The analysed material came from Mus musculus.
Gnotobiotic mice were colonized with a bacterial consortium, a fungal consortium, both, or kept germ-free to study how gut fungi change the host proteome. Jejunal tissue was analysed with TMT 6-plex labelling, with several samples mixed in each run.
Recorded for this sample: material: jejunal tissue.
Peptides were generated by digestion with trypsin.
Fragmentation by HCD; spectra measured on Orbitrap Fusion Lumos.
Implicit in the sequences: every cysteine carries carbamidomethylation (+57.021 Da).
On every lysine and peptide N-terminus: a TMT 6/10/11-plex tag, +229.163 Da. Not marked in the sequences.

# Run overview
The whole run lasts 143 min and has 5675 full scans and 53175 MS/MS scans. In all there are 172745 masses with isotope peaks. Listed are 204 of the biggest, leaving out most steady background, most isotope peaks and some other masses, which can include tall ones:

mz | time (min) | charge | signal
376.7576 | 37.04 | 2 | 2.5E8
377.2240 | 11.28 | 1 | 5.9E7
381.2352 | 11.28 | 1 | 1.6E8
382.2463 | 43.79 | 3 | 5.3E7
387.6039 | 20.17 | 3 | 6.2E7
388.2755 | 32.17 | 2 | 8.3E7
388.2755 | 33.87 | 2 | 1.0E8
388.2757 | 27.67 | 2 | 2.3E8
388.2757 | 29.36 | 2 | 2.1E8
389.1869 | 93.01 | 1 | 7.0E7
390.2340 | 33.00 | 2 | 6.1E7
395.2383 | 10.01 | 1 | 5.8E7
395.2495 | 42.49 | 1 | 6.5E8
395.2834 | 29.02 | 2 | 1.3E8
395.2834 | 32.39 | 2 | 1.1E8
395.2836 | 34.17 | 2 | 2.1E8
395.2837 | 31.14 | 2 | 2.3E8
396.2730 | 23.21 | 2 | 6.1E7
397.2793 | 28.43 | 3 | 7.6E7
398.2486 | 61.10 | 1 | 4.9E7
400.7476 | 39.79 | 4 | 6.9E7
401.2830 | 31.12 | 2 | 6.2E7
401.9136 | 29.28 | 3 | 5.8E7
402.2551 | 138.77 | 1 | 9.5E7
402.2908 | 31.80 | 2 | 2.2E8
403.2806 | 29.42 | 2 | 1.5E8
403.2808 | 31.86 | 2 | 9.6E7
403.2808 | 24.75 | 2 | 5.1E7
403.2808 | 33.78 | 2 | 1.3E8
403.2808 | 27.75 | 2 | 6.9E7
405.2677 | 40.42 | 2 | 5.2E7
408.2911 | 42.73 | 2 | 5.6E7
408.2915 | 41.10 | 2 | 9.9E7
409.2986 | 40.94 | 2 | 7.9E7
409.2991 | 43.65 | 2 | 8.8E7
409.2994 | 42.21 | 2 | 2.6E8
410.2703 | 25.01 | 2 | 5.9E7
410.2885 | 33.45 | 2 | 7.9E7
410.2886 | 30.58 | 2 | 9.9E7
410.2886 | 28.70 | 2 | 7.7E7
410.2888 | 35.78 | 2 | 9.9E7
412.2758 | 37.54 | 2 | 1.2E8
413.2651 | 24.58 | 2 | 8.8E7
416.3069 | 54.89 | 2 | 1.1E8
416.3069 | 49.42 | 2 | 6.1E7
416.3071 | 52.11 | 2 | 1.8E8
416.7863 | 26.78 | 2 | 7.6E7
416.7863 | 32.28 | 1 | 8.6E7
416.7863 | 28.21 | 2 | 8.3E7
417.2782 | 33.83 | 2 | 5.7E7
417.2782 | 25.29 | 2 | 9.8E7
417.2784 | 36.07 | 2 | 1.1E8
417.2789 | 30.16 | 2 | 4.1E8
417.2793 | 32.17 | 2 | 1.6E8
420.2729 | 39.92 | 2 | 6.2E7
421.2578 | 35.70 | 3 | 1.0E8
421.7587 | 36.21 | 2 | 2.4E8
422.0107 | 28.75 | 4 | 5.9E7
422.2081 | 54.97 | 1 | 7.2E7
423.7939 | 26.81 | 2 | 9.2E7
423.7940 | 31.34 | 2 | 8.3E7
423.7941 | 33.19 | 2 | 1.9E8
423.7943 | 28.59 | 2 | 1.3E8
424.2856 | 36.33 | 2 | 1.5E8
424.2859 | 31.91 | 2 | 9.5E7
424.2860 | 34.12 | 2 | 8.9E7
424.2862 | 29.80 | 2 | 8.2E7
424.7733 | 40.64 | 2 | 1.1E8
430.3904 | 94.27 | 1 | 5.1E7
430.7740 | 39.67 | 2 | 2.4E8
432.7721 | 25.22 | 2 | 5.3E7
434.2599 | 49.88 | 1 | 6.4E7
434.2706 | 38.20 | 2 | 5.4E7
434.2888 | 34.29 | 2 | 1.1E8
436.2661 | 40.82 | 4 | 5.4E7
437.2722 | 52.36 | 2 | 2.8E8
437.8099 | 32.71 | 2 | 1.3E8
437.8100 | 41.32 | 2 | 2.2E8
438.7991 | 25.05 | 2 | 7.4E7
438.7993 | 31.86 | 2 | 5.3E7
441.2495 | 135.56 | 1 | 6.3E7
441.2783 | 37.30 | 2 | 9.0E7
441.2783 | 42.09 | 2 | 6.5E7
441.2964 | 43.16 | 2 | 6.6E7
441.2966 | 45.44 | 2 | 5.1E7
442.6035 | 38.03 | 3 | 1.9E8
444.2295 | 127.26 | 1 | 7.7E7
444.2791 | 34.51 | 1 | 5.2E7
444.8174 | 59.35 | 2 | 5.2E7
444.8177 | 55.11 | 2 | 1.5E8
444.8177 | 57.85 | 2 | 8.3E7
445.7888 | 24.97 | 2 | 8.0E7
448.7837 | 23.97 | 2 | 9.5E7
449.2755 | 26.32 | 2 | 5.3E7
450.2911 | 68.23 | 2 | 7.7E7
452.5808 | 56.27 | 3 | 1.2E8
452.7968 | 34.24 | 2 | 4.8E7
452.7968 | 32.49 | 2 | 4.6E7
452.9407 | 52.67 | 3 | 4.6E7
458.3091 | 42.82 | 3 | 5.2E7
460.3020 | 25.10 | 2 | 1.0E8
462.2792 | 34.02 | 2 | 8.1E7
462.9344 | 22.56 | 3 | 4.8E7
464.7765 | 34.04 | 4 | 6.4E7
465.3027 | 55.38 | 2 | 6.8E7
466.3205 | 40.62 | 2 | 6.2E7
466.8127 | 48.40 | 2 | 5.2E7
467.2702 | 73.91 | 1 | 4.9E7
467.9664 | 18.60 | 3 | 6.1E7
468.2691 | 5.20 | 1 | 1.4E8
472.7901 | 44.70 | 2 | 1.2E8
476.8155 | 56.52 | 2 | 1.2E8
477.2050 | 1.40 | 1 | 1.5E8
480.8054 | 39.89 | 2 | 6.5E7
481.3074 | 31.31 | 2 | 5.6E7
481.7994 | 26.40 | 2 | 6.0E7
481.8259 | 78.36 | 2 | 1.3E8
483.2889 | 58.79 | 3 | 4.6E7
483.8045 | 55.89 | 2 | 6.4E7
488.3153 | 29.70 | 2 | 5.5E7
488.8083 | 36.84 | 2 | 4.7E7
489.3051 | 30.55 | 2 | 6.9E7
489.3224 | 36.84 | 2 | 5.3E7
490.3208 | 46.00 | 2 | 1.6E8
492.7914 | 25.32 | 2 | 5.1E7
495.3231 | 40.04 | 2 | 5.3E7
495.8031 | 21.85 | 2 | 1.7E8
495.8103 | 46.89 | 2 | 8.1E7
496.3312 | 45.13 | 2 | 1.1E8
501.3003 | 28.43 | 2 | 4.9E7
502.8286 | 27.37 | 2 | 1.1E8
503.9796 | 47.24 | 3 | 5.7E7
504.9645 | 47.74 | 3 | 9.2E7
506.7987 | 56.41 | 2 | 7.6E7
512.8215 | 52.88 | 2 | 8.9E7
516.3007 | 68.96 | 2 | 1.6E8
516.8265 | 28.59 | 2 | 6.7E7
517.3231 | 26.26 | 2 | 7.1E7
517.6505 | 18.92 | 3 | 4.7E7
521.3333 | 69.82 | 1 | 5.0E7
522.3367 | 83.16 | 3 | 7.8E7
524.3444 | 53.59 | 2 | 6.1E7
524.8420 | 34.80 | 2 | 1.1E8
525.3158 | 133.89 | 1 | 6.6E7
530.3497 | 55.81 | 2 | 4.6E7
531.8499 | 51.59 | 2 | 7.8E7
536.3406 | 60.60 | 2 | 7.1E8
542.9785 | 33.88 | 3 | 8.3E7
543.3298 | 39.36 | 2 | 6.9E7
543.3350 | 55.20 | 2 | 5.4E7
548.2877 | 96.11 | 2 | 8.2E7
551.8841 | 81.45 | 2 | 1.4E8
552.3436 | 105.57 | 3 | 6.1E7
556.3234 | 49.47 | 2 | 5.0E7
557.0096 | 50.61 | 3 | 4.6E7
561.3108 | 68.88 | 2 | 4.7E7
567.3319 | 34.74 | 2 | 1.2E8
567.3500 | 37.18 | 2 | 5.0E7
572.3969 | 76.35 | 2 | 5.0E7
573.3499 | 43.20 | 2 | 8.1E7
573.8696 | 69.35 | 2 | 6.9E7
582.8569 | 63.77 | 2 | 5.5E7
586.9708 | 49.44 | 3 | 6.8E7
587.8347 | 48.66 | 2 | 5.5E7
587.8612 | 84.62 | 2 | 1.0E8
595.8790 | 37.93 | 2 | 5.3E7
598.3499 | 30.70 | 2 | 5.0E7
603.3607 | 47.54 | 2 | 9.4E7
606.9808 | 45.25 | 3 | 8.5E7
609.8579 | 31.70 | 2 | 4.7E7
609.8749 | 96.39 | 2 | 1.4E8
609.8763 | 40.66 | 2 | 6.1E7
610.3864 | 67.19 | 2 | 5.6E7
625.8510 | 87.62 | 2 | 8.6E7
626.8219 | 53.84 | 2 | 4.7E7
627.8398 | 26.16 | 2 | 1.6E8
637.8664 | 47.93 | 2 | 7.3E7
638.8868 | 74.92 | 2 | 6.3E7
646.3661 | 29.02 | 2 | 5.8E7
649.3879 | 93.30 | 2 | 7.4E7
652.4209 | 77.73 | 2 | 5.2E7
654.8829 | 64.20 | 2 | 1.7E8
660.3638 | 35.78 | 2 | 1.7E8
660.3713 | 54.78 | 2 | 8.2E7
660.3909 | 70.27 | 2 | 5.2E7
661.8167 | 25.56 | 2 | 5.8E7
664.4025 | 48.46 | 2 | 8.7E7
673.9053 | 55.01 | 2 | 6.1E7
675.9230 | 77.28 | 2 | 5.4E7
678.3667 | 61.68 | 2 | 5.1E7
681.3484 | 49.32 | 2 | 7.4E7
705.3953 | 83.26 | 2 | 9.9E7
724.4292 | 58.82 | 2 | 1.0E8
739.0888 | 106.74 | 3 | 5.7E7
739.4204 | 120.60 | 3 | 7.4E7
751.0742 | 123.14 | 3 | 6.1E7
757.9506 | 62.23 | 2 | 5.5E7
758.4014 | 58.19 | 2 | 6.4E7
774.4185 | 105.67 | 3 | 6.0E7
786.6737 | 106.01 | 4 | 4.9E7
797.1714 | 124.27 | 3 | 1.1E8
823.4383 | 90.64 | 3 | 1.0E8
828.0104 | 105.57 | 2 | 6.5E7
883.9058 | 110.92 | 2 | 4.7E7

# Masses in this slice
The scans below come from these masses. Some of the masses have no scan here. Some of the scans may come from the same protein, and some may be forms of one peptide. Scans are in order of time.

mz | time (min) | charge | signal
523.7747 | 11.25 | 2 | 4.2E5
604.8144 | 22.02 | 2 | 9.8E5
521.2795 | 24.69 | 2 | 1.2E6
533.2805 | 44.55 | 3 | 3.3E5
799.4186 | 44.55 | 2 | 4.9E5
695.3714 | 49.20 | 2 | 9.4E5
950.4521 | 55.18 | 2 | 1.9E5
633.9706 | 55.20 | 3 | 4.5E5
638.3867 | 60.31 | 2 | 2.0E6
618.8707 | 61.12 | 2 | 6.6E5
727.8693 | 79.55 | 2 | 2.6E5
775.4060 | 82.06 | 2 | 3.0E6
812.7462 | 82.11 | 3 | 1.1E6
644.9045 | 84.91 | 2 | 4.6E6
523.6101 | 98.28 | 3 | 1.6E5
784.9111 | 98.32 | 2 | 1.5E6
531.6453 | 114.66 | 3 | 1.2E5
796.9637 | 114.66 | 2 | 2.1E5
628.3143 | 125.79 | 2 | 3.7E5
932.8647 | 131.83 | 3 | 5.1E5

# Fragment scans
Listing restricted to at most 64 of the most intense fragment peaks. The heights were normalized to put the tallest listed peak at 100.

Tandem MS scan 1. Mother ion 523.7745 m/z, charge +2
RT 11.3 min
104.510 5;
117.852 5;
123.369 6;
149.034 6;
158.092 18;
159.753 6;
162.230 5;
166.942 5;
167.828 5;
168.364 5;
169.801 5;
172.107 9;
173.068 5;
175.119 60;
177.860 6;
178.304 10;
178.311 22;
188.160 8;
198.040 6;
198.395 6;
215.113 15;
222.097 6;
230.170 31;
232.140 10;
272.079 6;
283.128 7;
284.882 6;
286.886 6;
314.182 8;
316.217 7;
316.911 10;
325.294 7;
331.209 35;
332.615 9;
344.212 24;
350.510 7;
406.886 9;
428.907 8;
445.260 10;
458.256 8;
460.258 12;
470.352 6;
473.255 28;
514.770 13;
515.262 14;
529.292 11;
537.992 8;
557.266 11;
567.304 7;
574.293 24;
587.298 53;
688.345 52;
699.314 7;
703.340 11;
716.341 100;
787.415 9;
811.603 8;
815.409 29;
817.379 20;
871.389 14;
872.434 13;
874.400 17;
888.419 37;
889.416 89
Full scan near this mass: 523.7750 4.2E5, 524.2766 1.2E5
Marked peaks: y1 = 175.119; y2 = 232.140; y3 = 331.209; y5 = 574.293; y6 = 703.340; b1 = 344.212; b2 = 473.255; b3 = 587.298; b4 = 716.341; b5 = 815.409; b6 = 872.434; y1-NH3 = 158.092; y2-NH3 = 215.113; y3-NH3 = 314.182; y5-NH3 = 557.266; b4-NH3 = 699.314; a1 = 316.217; a2 = 445.260; a4 = 688.345; a5 = 787.415; precursor-H2O^2 = 514.770; precursor-NH3^2 = 515.262; cleaved tag = 230.170
Rank 1: NENEVGR, probability 0.99

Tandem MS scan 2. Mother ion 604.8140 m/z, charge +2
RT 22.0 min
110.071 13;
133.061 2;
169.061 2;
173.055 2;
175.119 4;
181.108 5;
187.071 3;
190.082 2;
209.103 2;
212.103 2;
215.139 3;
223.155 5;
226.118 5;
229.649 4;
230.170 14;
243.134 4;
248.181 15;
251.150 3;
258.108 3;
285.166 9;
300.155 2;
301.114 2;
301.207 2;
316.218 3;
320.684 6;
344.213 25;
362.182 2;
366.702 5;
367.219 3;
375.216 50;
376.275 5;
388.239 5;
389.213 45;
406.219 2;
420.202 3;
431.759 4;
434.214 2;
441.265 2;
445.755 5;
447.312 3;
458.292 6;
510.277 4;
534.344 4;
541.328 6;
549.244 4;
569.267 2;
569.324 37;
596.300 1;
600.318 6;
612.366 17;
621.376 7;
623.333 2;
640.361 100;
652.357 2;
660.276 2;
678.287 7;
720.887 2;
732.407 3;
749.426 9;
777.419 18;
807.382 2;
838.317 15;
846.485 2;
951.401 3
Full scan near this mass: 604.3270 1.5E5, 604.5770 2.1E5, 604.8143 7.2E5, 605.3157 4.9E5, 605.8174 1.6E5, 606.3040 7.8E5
Marked peaks: y1 = 133.061; y2 = 190.082; y5 = 569.267; b1 = 344.213; b2 = 441.265; b3 = 569.324; b4 = 640.361; b5 = 777.419; b5^2 = 389.213; b6^2 = 445.755; b7^2 = 510.277; y2-NH3 = 173.055; y3-H2O = 301.114; b4-NH3 = 623.333; a1 = 316.218; a3 = 541.328; a4 = 612.366; a5 = 749.426; precursor-NH3^2 = 596.300; internal EG-H2O = 169.061; internal AH-CO = 181.108; internal EG = 187.071; internal AH = 209.103; internal IE-CO = 215.139; internal HI-CO = 223.155; internal PQ = 226.118; internal IE = 243.134; internal HI = 251.150; internal IEG = 300.155; internal PQAH = 434.214; imm. H = 110.071; cleaved tag = 230.170
Rank 1: NPQAHIEGN, probability 0.99

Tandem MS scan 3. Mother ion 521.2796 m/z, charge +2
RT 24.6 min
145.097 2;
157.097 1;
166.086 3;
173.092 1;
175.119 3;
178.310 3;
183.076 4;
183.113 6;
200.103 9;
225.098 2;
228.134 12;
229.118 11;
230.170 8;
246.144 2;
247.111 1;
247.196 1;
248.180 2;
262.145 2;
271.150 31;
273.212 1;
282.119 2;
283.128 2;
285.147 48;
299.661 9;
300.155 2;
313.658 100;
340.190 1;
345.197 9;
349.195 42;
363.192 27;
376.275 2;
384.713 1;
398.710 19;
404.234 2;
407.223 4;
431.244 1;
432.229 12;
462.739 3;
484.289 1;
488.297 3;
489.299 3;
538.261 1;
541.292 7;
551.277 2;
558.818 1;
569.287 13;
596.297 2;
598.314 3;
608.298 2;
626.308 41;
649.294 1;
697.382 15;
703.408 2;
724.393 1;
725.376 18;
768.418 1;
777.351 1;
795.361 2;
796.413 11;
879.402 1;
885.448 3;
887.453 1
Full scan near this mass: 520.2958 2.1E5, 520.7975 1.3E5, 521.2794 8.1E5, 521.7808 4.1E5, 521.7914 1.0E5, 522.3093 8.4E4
Marked peaks: y2 = 246.144; b1 = 345.197; b2 = 432.229; b3 = 569.287; b4 = 626.308; b4^2 = 313.658; b5 = 725.376; b5^2 = 363.192; b6 = 796.413; b6^2 = 398.710; b7^2 = 462.739; y2-H2O = 228.134; y2-NH3 = 229.118; y3-NH3 = 300.155; b3-H2O = 551.277; b4-H2O = 608.298; a2 = 404.234; a3 = 541.292; a4 = 598.314; a5 = 697.382; a6 = 768.418; internal GV = 157.097; internal AQ = 200.103; internal SH = 225.098; internal SHG = 282.119; cleaved tag = 230.170
Rank 1: DSHGVAQV, probability 0.99

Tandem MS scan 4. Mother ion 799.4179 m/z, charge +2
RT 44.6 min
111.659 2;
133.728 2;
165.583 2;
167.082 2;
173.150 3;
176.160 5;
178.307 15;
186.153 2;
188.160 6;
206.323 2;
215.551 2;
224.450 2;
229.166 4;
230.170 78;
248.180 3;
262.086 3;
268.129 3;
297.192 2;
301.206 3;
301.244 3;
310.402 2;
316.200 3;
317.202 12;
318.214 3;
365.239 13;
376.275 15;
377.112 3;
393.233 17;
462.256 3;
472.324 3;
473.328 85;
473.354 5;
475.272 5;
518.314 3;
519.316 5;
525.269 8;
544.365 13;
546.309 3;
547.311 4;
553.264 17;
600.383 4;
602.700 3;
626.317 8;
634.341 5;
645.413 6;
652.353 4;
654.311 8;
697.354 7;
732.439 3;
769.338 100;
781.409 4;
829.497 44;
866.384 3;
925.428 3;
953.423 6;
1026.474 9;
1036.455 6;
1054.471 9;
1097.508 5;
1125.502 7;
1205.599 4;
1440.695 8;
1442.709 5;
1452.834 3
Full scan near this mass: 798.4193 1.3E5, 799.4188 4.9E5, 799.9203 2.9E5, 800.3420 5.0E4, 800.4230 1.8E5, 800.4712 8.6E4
Marked peaks: y1 = 376.275; y2 = 473.328; y3 = 544.365; y4 = 645.413; y5 = 732.439; y6 = 829.497; y9 = 1205.599; b1 = 393.233; b2 = 553.264; b3 = 654.311; b4 = 769.338; b5 = 866.384; b6 = 953.423; b7 = 1054.471; b8 = 1125.502; b7-H2O = 1036.455; a1 = 365.239; a2 = 525.269; a3 = 626.317; a6 = 925.428; a7 = 1026.474; a8 = 1097.508; internal CT = 262.086; internal CTD = 377.112; cleaved tag = 230.170
Rank 1: YCTDPSTAPK, probability 0.99

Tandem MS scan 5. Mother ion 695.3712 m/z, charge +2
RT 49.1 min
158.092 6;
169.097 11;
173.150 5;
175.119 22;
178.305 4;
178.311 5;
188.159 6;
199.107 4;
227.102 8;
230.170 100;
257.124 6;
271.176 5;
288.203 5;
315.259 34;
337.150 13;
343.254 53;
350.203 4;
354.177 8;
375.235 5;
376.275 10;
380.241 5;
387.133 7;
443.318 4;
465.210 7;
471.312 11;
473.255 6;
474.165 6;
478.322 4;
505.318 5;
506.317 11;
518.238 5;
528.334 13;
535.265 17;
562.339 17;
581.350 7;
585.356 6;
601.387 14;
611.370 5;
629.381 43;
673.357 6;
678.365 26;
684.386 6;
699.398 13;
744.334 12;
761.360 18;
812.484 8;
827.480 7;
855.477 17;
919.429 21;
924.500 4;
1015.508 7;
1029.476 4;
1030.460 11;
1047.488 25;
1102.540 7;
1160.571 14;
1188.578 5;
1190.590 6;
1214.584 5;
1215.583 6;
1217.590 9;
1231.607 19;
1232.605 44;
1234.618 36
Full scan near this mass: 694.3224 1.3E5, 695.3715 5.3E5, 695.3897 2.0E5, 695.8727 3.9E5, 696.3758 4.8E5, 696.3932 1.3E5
Marked peaks: y1 = 175.119; y2 = 288.203; y3 = 375.235; y4 = 535.265; y6 = 761.360; y8 = 919.429; y9 = 1047.488; b1 = 343.254; b2 = 471.312; b3 = 528.334; b4 = 629.381; b6 = 855.477; b7 = 1015.508; b8 = 1102.540; y1-NH3 = 158.092; y2-NH3 = 271.176; y4-NH3 = 518.238; y6-NH3 = 744.334; y9-H2O = 1029.476; y9-NH3 = 1030.460; b4-H2O = 611.370; a1 = 315.259; a2 = 443.318; a4 = 601.387; a6 = 827.480; internal TP = 199.107; internal PE = 227.102; internal PEC = 387.133; internal PECS = 474.165; cleaved tag = 230.170
Rank 1: LQGTPECSLR, probability 0.99

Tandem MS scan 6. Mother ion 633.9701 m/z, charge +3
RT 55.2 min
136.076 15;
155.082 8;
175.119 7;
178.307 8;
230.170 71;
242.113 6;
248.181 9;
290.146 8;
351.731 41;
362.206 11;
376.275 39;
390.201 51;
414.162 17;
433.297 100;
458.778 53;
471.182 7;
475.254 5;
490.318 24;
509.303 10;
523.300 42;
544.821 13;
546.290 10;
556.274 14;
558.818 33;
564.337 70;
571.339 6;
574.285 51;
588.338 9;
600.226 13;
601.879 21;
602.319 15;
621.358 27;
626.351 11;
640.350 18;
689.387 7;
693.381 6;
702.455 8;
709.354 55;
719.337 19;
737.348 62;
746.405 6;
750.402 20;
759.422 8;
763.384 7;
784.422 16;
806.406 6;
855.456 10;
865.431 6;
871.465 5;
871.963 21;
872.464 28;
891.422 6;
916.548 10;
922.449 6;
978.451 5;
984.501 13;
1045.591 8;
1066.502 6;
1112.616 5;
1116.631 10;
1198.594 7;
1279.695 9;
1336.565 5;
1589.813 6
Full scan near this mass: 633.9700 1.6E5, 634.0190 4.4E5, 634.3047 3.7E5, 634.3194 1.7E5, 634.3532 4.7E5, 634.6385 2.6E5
Marked peaks: y1 = 376.275; y2 = 433.297; y3 = 564.337; y4 = 693.381; y5 = 750.402; y6 = 865.431; y7 = 922.449; y9 = 1066.502; b1 = 390.201; b3 = 574.285; b4 = 737.348; b6 = 891.422; b7 = 978.451; b11 = 1336.565; b3-H2O = 556.274; b4-H2O = 719.337; a1 = 362.206; a3 = 546.290; a4 = 709.354; internal PG = 155.082; internal PGS = 242.113; internal PGSGD = 414.162; internal PGSGDG = 471.182; imm. Y = 136.076; cleaved tag = 230.170
Rank 1: CPSYPGSGDGEMGK, probability 0.99
Likely interfering peptide: KDVDEAYMNK (3+, m/z 634.02): y2 = 490.318; y3 = 621.358; b2 = 702.455; y4 = 784.422; y5 = 855.456; b4 = 916.548; y6 = 984.501; b5 = 1045.591; b6 = 1116.631; y8 = 1198.594; b7 = 1279.695

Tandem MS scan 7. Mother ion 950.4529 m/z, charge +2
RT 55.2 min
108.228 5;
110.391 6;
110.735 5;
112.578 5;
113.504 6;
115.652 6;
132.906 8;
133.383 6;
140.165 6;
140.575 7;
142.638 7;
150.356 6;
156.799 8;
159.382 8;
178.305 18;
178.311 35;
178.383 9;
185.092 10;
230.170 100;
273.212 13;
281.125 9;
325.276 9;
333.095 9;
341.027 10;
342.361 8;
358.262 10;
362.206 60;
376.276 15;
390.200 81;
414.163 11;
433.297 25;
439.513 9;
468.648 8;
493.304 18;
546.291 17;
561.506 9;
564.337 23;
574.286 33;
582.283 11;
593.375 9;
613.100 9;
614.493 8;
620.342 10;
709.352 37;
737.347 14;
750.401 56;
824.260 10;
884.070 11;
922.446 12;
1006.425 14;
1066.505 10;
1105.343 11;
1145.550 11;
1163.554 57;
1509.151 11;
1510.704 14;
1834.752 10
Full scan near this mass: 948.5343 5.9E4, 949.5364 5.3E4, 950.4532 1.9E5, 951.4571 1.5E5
Same neutral mass as scan 6, at another charge and at about the same time. Shared peaks include scan 6's b3, b4, y1, y2, y3, y5, y7 and y9.
Marked peaks: y1 = 376.276; y2 = 433.297; y3 = 564.337; y5 = 750.401; y7 = 922.446; y9 = 1066.505; y10 = 1163.554; y10^2 = 582.283; y13 = 1510.704; b1 = 390.200; b3 = 574.286; b4 = 737.347; y1-H2O = 358.262; y10-H2O = 1145.550; a1 = 362.206; a3 = 546.291; a4 = 709.352; internal PS = 185.092; internal PGSGD = 414.163; cleaved tag = 230.170
Rank 1: CPSYPGSGDGEMGK, probability 0.99

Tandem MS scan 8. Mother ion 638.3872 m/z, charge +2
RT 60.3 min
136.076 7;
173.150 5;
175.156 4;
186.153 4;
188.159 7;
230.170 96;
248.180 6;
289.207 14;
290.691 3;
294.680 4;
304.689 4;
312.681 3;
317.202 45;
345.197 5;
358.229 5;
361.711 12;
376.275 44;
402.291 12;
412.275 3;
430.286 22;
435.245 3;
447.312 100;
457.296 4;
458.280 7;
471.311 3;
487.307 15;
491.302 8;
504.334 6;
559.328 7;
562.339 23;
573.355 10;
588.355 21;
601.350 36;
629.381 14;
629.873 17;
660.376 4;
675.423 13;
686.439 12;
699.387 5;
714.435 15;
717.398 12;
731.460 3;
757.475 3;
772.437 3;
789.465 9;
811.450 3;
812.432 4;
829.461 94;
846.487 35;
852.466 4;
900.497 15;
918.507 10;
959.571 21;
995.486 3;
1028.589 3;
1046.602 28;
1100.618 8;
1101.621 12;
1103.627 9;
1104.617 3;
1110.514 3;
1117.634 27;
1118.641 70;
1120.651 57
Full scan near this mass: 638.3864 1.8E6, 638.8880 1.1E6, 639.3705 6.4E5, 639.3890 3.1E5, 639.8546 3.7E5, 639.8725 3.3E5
Marked peaks: y1 = 376.275; y2 = 447.312; y3 = 562.339; y4 = 675.423; y5 = 789.465; y6 = 846.487; y7 = 959.571; b1 = 317.202; b2 = 430.286; b3 = 487.307; b4 = 601.350; b5 = 714.435; b6 = 829.461; b7 = 900.497; y5-NH3 = 772.437; b2-H2O = 412.275; b6-H2O = 811.450; b6-NH3 = 812.432; a1 = 289.207; a2 = 402.291; a4 = 573.355; a5 = 686.439; precursor-H2O^2 = 629.381; precursor-NH3^2 = 629.873; cleaved tag = 230.170
Rank 1: SLGNLDAK, probability 0.99

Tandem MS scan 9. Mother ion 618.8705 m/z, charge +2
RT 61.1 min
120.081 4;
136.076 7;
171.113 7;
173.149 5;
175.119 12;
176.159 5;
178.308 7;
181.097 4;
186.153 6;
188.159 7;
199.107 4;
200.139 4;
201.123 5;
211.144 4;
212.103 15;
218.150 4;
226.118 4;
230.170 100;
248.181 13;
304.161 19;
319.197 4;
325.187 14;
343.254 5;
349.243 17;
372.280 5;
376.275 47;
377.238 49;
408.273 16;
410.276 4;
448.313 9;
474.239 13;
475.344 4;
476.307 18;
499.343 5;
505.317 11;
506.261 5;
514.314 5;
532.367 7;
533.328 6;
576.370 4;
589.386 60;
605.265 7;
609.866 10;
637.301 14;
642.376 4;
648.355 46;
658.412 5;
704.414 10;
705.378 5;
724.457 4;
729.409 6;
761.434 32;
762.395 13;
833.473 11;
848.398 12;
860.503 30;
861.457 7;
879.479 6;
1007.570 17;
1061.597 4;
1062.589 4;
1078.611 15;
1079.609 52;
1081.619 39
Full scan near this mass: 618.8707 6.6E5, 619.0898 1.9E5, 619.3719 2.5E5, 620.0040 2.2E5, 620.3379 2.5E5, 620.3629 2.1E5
Marked peaks: y1 = 376.275; y2 = 475.344; y3 = 532.367; y4 = 589.386; y5 = 704.414; y6 = 761.434; y7 = 860.503; b1 = 377.238; b2 = 476.307; b3 = 533.328; b4 = 648.355; b5 = 705.378; b6 = 762.395; a1 = 349.243; a2 = 448.313; precursor-H2O^2 = 609.866; imm. F = 120.081; cleaved tag = 230.170
Rank 1: FVGDGGVK, probability 0.99

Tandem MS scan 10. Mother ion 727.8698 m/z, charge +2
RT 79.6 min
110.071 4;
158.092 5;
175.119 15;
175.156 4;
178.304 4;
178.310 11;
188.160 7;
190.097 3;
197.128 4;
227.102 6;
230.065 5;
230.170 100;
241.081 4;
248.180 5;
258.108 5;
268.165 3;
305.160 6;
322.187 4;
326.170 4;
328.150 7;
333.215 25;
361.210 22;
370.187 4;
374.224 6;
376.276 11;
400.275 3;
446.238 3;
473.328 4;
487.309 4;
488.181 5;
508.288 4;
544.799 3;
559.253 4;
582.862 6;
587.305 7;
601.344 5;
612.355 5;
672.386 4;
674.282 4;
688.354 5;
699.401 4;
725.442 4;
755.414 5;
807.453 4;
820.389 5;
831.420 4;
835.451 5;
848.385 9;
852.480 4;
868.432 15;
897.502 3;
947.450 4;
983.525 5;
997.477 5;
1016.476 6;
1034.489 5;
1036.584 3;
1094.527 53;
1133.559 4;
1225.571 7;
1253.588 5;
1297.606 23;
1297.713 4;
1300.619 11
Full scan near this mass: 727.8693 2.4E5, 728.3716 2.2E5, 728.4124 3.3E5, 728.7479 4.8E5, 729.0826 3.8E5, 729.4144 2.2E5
Marked peaks: y1 = 175.119; y2 = 322.187; y4 = 508.288; y7 = 868.432; y8 = 997.477; y9 = 1094.527; b1 = 361.210; b3 = 587.305; b4 = 688.354; b5 = 848.385; b6 = 947.450; b7 = 1034.489; b8 = 1133.559; y1-NH3 = 158.092; y2-NH3 = 305.160; b7-H2O = 1016.476; a1 = 333.215; a5 = 820.389; internal PET = 328.150; internal PETC = 488.181; internal PETCVS = 674.282; cleaved tag = 230.170
Rank 1: MPETCVSVFR, probability 0.99

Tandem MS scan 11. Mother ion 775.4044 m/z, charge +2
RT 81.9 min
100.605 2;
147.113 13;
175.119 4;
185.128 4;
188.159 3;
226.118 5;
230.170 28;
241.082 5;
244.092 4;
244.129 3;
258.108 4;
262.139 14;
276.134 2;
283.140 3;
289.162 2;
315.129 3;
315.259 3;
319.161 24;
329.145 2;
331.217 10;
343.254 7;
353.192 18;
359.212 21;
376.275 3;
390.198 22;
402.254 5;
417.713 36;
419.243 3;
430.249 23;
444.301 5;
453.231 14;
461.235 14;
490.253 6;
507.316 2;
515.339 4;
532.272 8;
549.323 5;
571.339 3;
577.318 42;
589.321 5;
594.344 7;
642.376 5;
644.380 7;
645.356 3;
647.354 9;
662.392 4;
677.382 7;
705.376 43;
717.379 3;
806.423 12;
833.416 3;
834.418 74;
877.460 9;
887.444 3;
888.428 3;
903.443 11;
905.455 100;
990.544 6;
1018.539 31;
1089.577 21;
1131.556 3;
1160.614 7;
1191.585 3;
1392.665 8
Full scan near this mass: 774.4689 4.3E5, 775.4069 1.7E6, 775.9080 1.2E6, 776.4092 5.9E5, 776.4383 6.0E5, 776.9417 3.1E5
Marked peaks: y1 = 175.119; y3 = 419.243; y5 = 647.354; y7 = 833.416; y10 = 1191.585; b1 = 359.212; b2 = 490.253; b3 = 589.321; b4 = 717.379; b6 = 903.443; b8 = 1131.556; a1 = 331.217; cleaved tag = 230.170
Rank 1: EMVQADVELMR, probability 0.55

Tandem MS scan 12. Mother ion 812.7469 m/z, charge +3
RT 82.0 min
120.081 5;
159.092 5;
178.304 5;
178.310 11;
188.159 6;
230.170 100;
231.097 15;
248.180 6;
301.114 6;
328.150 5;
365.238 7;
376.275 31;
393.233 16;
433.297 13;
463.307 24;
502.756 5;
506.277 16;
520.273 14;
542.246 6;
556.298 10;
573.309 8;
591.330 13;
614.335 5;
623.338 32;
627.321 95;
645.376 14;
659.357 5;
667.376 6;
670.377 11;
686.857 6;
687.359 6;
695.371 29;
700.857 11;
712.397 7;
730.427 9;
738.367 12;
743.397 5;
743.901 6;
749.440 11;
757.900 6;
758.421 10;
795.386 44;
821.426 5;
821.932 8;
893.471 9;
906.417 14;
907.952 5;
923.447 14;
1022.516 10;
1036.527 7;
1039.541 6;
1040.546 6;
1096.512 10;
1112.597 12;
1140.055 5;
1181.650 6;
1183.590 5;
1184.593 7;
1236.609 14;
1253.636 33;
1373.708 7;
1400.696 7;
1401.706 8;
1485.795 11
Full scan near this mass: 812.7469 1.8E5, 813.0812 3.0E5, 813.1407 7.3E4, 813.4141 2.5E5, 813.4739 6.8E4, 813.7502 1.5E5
Marked peaks: y1 = 376.275; y2 = 463.307; y3 = 623.338; y4 = 738.367; y5 = 795.386; y6 = 923.447; y7 = 1036.527; y8 = 1183.590; b1 = 393.233; b2 = 556.298; b3 = 712.397; b6 = 1039.541; b6^2 = 520.273; b8 = 1253.636; b8^2 = 627.321; b9 = 1400.696; b9^2 = 700.857; b11^2 = 821.426; y6-NH3 = 906.417; b3-NH3 = 695.371; b5-NH3 = 893.471; b8-NH3 = 1236.609; a1 = 365.238; internal TE = 231.097; internal QGD = 301.114; internal PTE = 328.150; internal PTEVD = 542.246; imm. F = 120.081; cleaved tag = 230.170; b11^2 M+1 = 821.932; b6 M+1 = 1040.546; y8 M+1 = 1184.593; b9 M+1 = 1401.706
Rank 1: YYRPTEVDFLQGDCSK, probability 0.99

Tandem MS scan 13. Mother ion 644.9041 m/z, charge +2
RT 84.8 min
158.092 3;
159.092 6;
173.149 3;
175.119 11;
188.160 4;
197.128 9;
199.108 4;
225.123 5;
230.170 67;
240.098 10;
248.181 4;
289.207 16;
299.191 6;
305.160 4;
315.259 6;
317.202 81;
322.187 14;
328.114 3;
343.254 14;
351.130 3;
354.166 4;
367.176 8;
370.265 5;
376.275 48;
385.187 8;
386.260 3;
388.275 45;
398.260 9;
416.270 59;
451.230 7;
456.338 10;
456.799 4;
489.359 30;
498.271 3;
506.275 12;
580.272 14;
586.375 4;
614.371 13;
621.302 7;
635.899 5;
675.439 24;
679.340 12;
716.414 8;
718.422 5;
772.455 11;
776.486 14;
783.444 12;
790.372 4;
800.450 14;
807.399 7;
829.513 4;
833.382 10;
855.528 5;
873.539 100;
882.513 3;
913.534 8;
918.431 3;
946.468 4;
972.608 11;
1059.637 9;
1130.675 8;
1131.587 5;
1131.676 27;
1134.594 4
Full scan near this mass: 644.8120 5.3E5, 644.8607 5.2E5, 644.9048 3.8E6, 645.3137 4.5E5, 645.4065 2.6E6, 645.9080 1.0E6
Marked peaks: y1 = 376.275; y2 = 489.359; y3 = 675.439; y4 = 776.486; y5 = 873.539; y6 = 972.608; b1 = 317.202; b2 = 416.270; b4 = 614.371; b5 = 800.450; b6 = 913.534; y5-H2O = 855.528; b2-H2O = 398.260; a1 = 289.207; a2 = 388.275; a4 = 586.375; a5 = 772.455; precursor-H2O^2 = 635.899; internal VP = 197.128; internal PT = 199.108; internal PTW-H2O = 367.176; internal PTW = 385.187; internal PTWL = 498.271; imm. W = 159.092; cleaved tag = 230.170
Rank 1: SVPTWLK, probability 0.99
Likely interfering peptide: LIPDDVMTR (2+, m/z 644.86): y1 = 175.119; b2 = 456.338; y4 = 506.275; y5 = 621.302; b5 = 783.444; y7 = 833.382; b6 = 882.513; y8 = 946.468

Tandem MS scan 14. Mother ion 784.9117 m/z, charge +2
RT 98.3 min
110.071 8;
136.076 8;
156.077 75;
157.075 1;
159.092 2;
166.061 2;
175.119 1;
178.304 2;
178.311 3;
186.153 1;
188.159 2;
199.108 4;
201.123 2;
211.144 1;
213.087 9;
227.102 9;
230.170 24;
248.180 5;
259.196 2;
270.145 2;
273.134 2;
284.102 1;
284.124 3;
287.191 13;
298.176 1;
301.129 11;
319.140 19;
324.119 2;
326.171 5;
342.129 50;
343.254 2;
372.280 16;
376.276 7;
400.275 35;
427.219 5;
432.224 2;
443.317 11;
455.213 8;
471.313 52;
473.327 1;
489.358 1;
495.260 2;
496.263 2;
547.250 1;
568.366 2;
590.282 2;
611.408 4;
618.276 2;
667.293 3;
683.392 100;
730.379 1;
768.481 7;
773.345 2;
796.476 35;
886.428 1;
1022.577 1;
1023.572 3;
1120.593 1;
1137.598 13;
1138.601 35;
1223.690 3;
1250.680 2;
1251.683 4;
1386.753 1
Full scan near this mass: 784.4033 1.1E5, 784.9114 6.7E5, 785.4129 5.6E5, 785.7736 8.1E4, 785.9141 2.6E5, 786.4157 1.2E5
Marked peaks: y1 = 156.077; y2 = 319.140; y3 = 432.224; y4 = 547.250; y6 = 773.345; y7 = 886.428; b1 = 287.191; b2 = 400.275; b3 = 471.313; b4 = 568.366; b5 = 683.392; b6 = 796.476; b8 = 1022.577; b9 = 1137.598; b10 = 1250.680; y2-H2O = 301.129; a1 = 259.196; a2 = 372.280; a3 = 443.317; a6 = 768.481; internal PE-CO = 199.108; internal LP = 211.144; internal PD = 213.087; internal PE = 227.102; internal APD = 284.124; internal PED-H2O = 324.119; internal PDL = 326.171; internal PED = 342.129; internal DLPE = 455.213; internal PEDLY = 618.276; internal PDLPED = 667.293; imm. H = 110.071; imm. Y = 136.076; cleaved tag = 230.170
Rank 1: GLAPDLPEDLYH, probability 0.99

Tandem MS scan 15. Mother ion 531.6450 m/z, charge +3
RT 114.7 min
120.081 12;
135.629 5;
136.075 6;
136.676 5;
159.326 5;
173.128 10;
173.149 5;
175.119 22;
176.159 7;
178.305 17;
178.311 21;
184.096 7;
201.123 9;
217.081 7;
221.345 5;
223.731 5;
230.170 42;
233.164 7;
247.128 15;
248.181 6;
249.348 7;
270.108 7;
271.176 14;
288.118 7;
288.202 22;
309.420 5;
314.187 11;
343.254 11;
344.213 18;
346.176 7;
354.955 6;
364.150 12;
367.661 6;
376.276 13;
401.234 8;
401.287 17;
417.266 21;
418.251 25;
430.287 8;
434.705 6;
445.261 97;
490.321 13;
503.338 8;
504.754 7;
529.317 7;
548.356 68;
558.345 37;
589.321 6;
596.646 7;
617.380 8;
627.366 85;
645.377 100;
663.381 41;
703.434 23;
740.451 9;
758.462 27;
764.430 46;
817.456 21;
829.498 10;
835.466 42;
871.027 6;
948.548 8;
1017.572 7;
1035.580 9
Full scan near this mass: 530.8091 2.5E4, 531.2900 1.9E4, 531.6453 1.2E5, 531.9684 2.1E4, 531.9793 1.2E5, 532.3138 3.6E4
Marked peaks: y1 = 175.119; y2 = 288.202; y3 = 401.287; y4 = 548.356; y5 = 663.381; y6 = 764.430; y7 = 835.466; y8 = 948.548; y9 = 1035.580; b1 = 344.213; b2 = 445.261; b3 = 558.345; b4 = 645.377; b5 = 758.462; b6 = 829.498; y2-NH3 = 271.176; y7-H2O = 817.456; y9-H2O = 1017.572; b4-H2O = 627.366; b5-H2O = 740.451; a2 = 417.266; a4 = 617.380; internal LS-CO = 173.128; internal LS = 201.123; internal TD = 217.081; internal ATD-H2O = 270.108; internal ATD = 288.118; internal TDF = 364.150; imm. F = 120.081; cleaved tag = 230.170
Rank 1: NTLSLATDFIIR, probability 0.99

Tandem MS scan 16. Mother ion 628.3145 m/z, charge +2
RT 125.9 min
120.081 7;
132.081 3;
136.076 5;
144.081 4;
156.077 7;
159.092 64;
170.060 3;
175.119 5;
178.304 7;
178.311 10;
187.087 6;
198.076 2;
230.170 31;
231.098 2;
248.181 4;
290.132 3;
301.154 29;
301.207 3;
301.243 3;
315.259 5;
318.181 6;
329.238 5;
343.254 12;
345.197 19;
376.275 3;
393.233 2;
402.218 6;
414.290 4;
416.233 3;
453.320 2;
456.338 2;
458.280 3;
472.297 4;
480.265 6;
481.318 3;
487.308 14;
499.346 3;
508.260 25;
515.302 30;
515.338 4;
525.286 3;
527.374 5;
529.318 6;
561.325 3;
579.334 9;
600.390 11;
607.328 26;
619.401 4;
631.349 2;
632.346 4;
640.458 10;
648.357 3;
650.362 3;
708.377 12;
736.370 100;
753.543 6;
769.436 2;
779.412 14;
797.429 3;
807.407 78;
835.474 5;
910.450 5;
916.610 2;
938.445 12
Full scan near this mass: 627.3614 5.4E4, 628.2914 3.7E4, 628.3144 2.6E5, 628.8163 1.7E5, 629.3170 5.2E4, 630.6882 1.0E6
Marked peaks: y2 = 318.181; b1 = 345.197; b2 = 508.260; b3 = 607.328; b4 = 736.370; b5 = 807.407; b6 = 938.445; a2 = 480.265; a3 = 579.334; a4 = 708.377; a5 = 779.412; a6 = 910.450; imm. Y = 136.076; imm. W = 159.092; cleaved tag = 230.170
Rank 1: DYVEAMWL, probability 0.98

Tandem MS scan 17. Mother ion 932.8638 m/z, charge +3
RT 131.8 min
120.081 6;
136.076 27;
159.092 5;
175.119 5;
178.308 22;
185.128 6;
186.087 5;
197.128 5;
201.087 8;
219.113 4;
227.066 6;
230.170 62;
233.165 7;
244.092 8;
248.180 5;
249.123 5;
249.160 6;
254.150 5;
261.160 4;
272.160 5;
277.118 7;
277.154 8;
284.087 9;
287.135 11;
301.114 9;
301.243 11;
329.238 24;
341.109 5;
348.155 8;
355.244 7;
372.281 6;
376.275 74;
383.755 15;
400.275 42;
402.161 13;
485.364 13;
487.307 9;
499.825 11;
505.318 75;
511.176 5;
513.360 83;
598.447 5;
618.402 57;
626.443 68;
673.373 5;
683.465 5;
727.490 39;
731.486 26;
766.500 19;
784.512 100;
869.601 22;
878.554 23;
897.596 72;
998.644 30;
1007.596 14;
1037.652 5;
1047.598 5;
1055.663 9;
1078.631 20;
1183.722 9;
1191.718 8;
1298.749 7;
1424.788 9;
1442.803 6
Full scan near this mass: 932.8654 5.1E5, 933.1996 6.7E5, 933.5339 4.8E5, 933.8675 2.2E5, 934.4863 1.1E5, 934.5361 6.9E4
Marked peaks: y1 = 376.275; y2 = 505.318; y3 = 618.402; y4 = 731.486; y5 = 878.554; y6 = 1007.596; y7 = 1078.631; y8 = 1191.718; b1 = 329.238; b2 = 400.275; b3 = 513.360; b4 = 626.443; b5 = 727.490; b6 = 784.512; b7 = 897.596; b8 = 998.644; b9 = 1055.663; b10 = 1183.722; b11 = 1298.749; b13 = 1442.803; y2-H2O = 487.307; b6-H2O = 766.500; b9-H2O = 1037.652; b13-H2O = 1424.788; a1 = 301.243; a2 = 372.281; a3 = 485.364; a4 = 598.447; a7 = 869.601; internal AL = 185.128; internal GQ = 186.087; internal AE = 201.087; internal FL-CO = 233.165; internal QD = 244.092; internal EF-CO = 249.123; internal YL-CO = 249.160; internal ITG-H2O = 254.150; internal FL = 261.160; internal ITG = 272.160; internal EF = 277.118; internal YL = 277.154; internal TGQ = 287.135; internal GQD = 301.114; internal AEF = 348.155; internal TGQD = 402.161; imm. F = 120.081; imm. Y = 136.076; cleaved tag = 230.170
Rank 1: VALITGITGQDGSYLAEFLLEK, probability 0.99

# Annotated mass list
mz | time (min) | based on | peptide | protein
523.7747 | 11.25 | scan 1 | NENEVGR | Gmds
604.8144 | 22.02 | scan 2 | NPQAHIEGN | Gmds
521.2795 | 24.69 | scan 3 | DSHGVAQV | Rps13
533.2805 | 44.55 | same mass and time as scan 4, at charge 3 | YCTDPSTAPK | Gp2
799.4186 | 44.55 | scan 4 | YCTDPSTAPK | Gp2
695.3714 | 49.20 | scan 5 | LQGTPECSLR | Gp2
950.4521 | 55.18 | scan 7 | CPSYPGSGDGEMGK | Gmds
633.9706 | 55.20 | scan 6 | CPSYPGSGDGEMGK | Gmds
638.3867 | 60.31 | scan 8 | SLGNLDAK | Gmds
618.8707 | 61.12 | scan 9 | FVGDGGVK | Gp2
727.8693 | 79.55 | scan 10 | MPETCVSVFR | Gp2
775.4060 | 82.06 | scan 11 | EMVQADVELMR (uncertain) | Gmds, if the peptide is right
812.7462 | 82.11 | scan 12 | YYRPTEVDFLQGDCSK | Gmds
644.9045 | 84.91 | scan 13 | SVPTWLK | Rps13
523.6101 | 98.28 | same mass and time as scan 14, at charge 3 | GLAPDLPEDLYH | Rps13
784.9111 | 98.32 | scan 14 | GLAPDLPEDLYH | Rps13
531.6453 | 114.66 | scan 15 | NTLSLATDFIIR | Gp2
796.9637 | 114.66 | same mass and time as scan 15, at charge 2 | NTLSLATDFIIR | Gp2
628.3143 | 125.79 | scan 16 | DYVEAMWL | Gmds
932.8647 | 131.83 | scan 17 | VALITGITGQDGSYLAEFLLEK | Gmds

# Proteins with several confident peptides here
- Scans 1, 2, 6, 7, 8, 12, 16 and 17: 7 peptides of GDP-mannose 4,6 dehydratase (Gmds, Q8K0C9). These scans cover residues 8-21, 25-46, 71-79, 239-246, 254-261, 302-308 and 323-338 of its 372 residues. Scan 11 may belong here too.
- Scans 3, 13 and 14: 3 peptides of Small ribosomal subunit protein uS15 (Rps13, P62301). These scans cover residues 21-27, 56-63 and 79-90 of its 151 residues.
- Scans 4, 5, 9, 10 and 15: 5 peptides of Pancreatic secretory granule membrane major glycoprotein GP2 (Gp2, Q9D733). These scans cover residues 89-106, 163-182 and 293-304 of its 531 residues.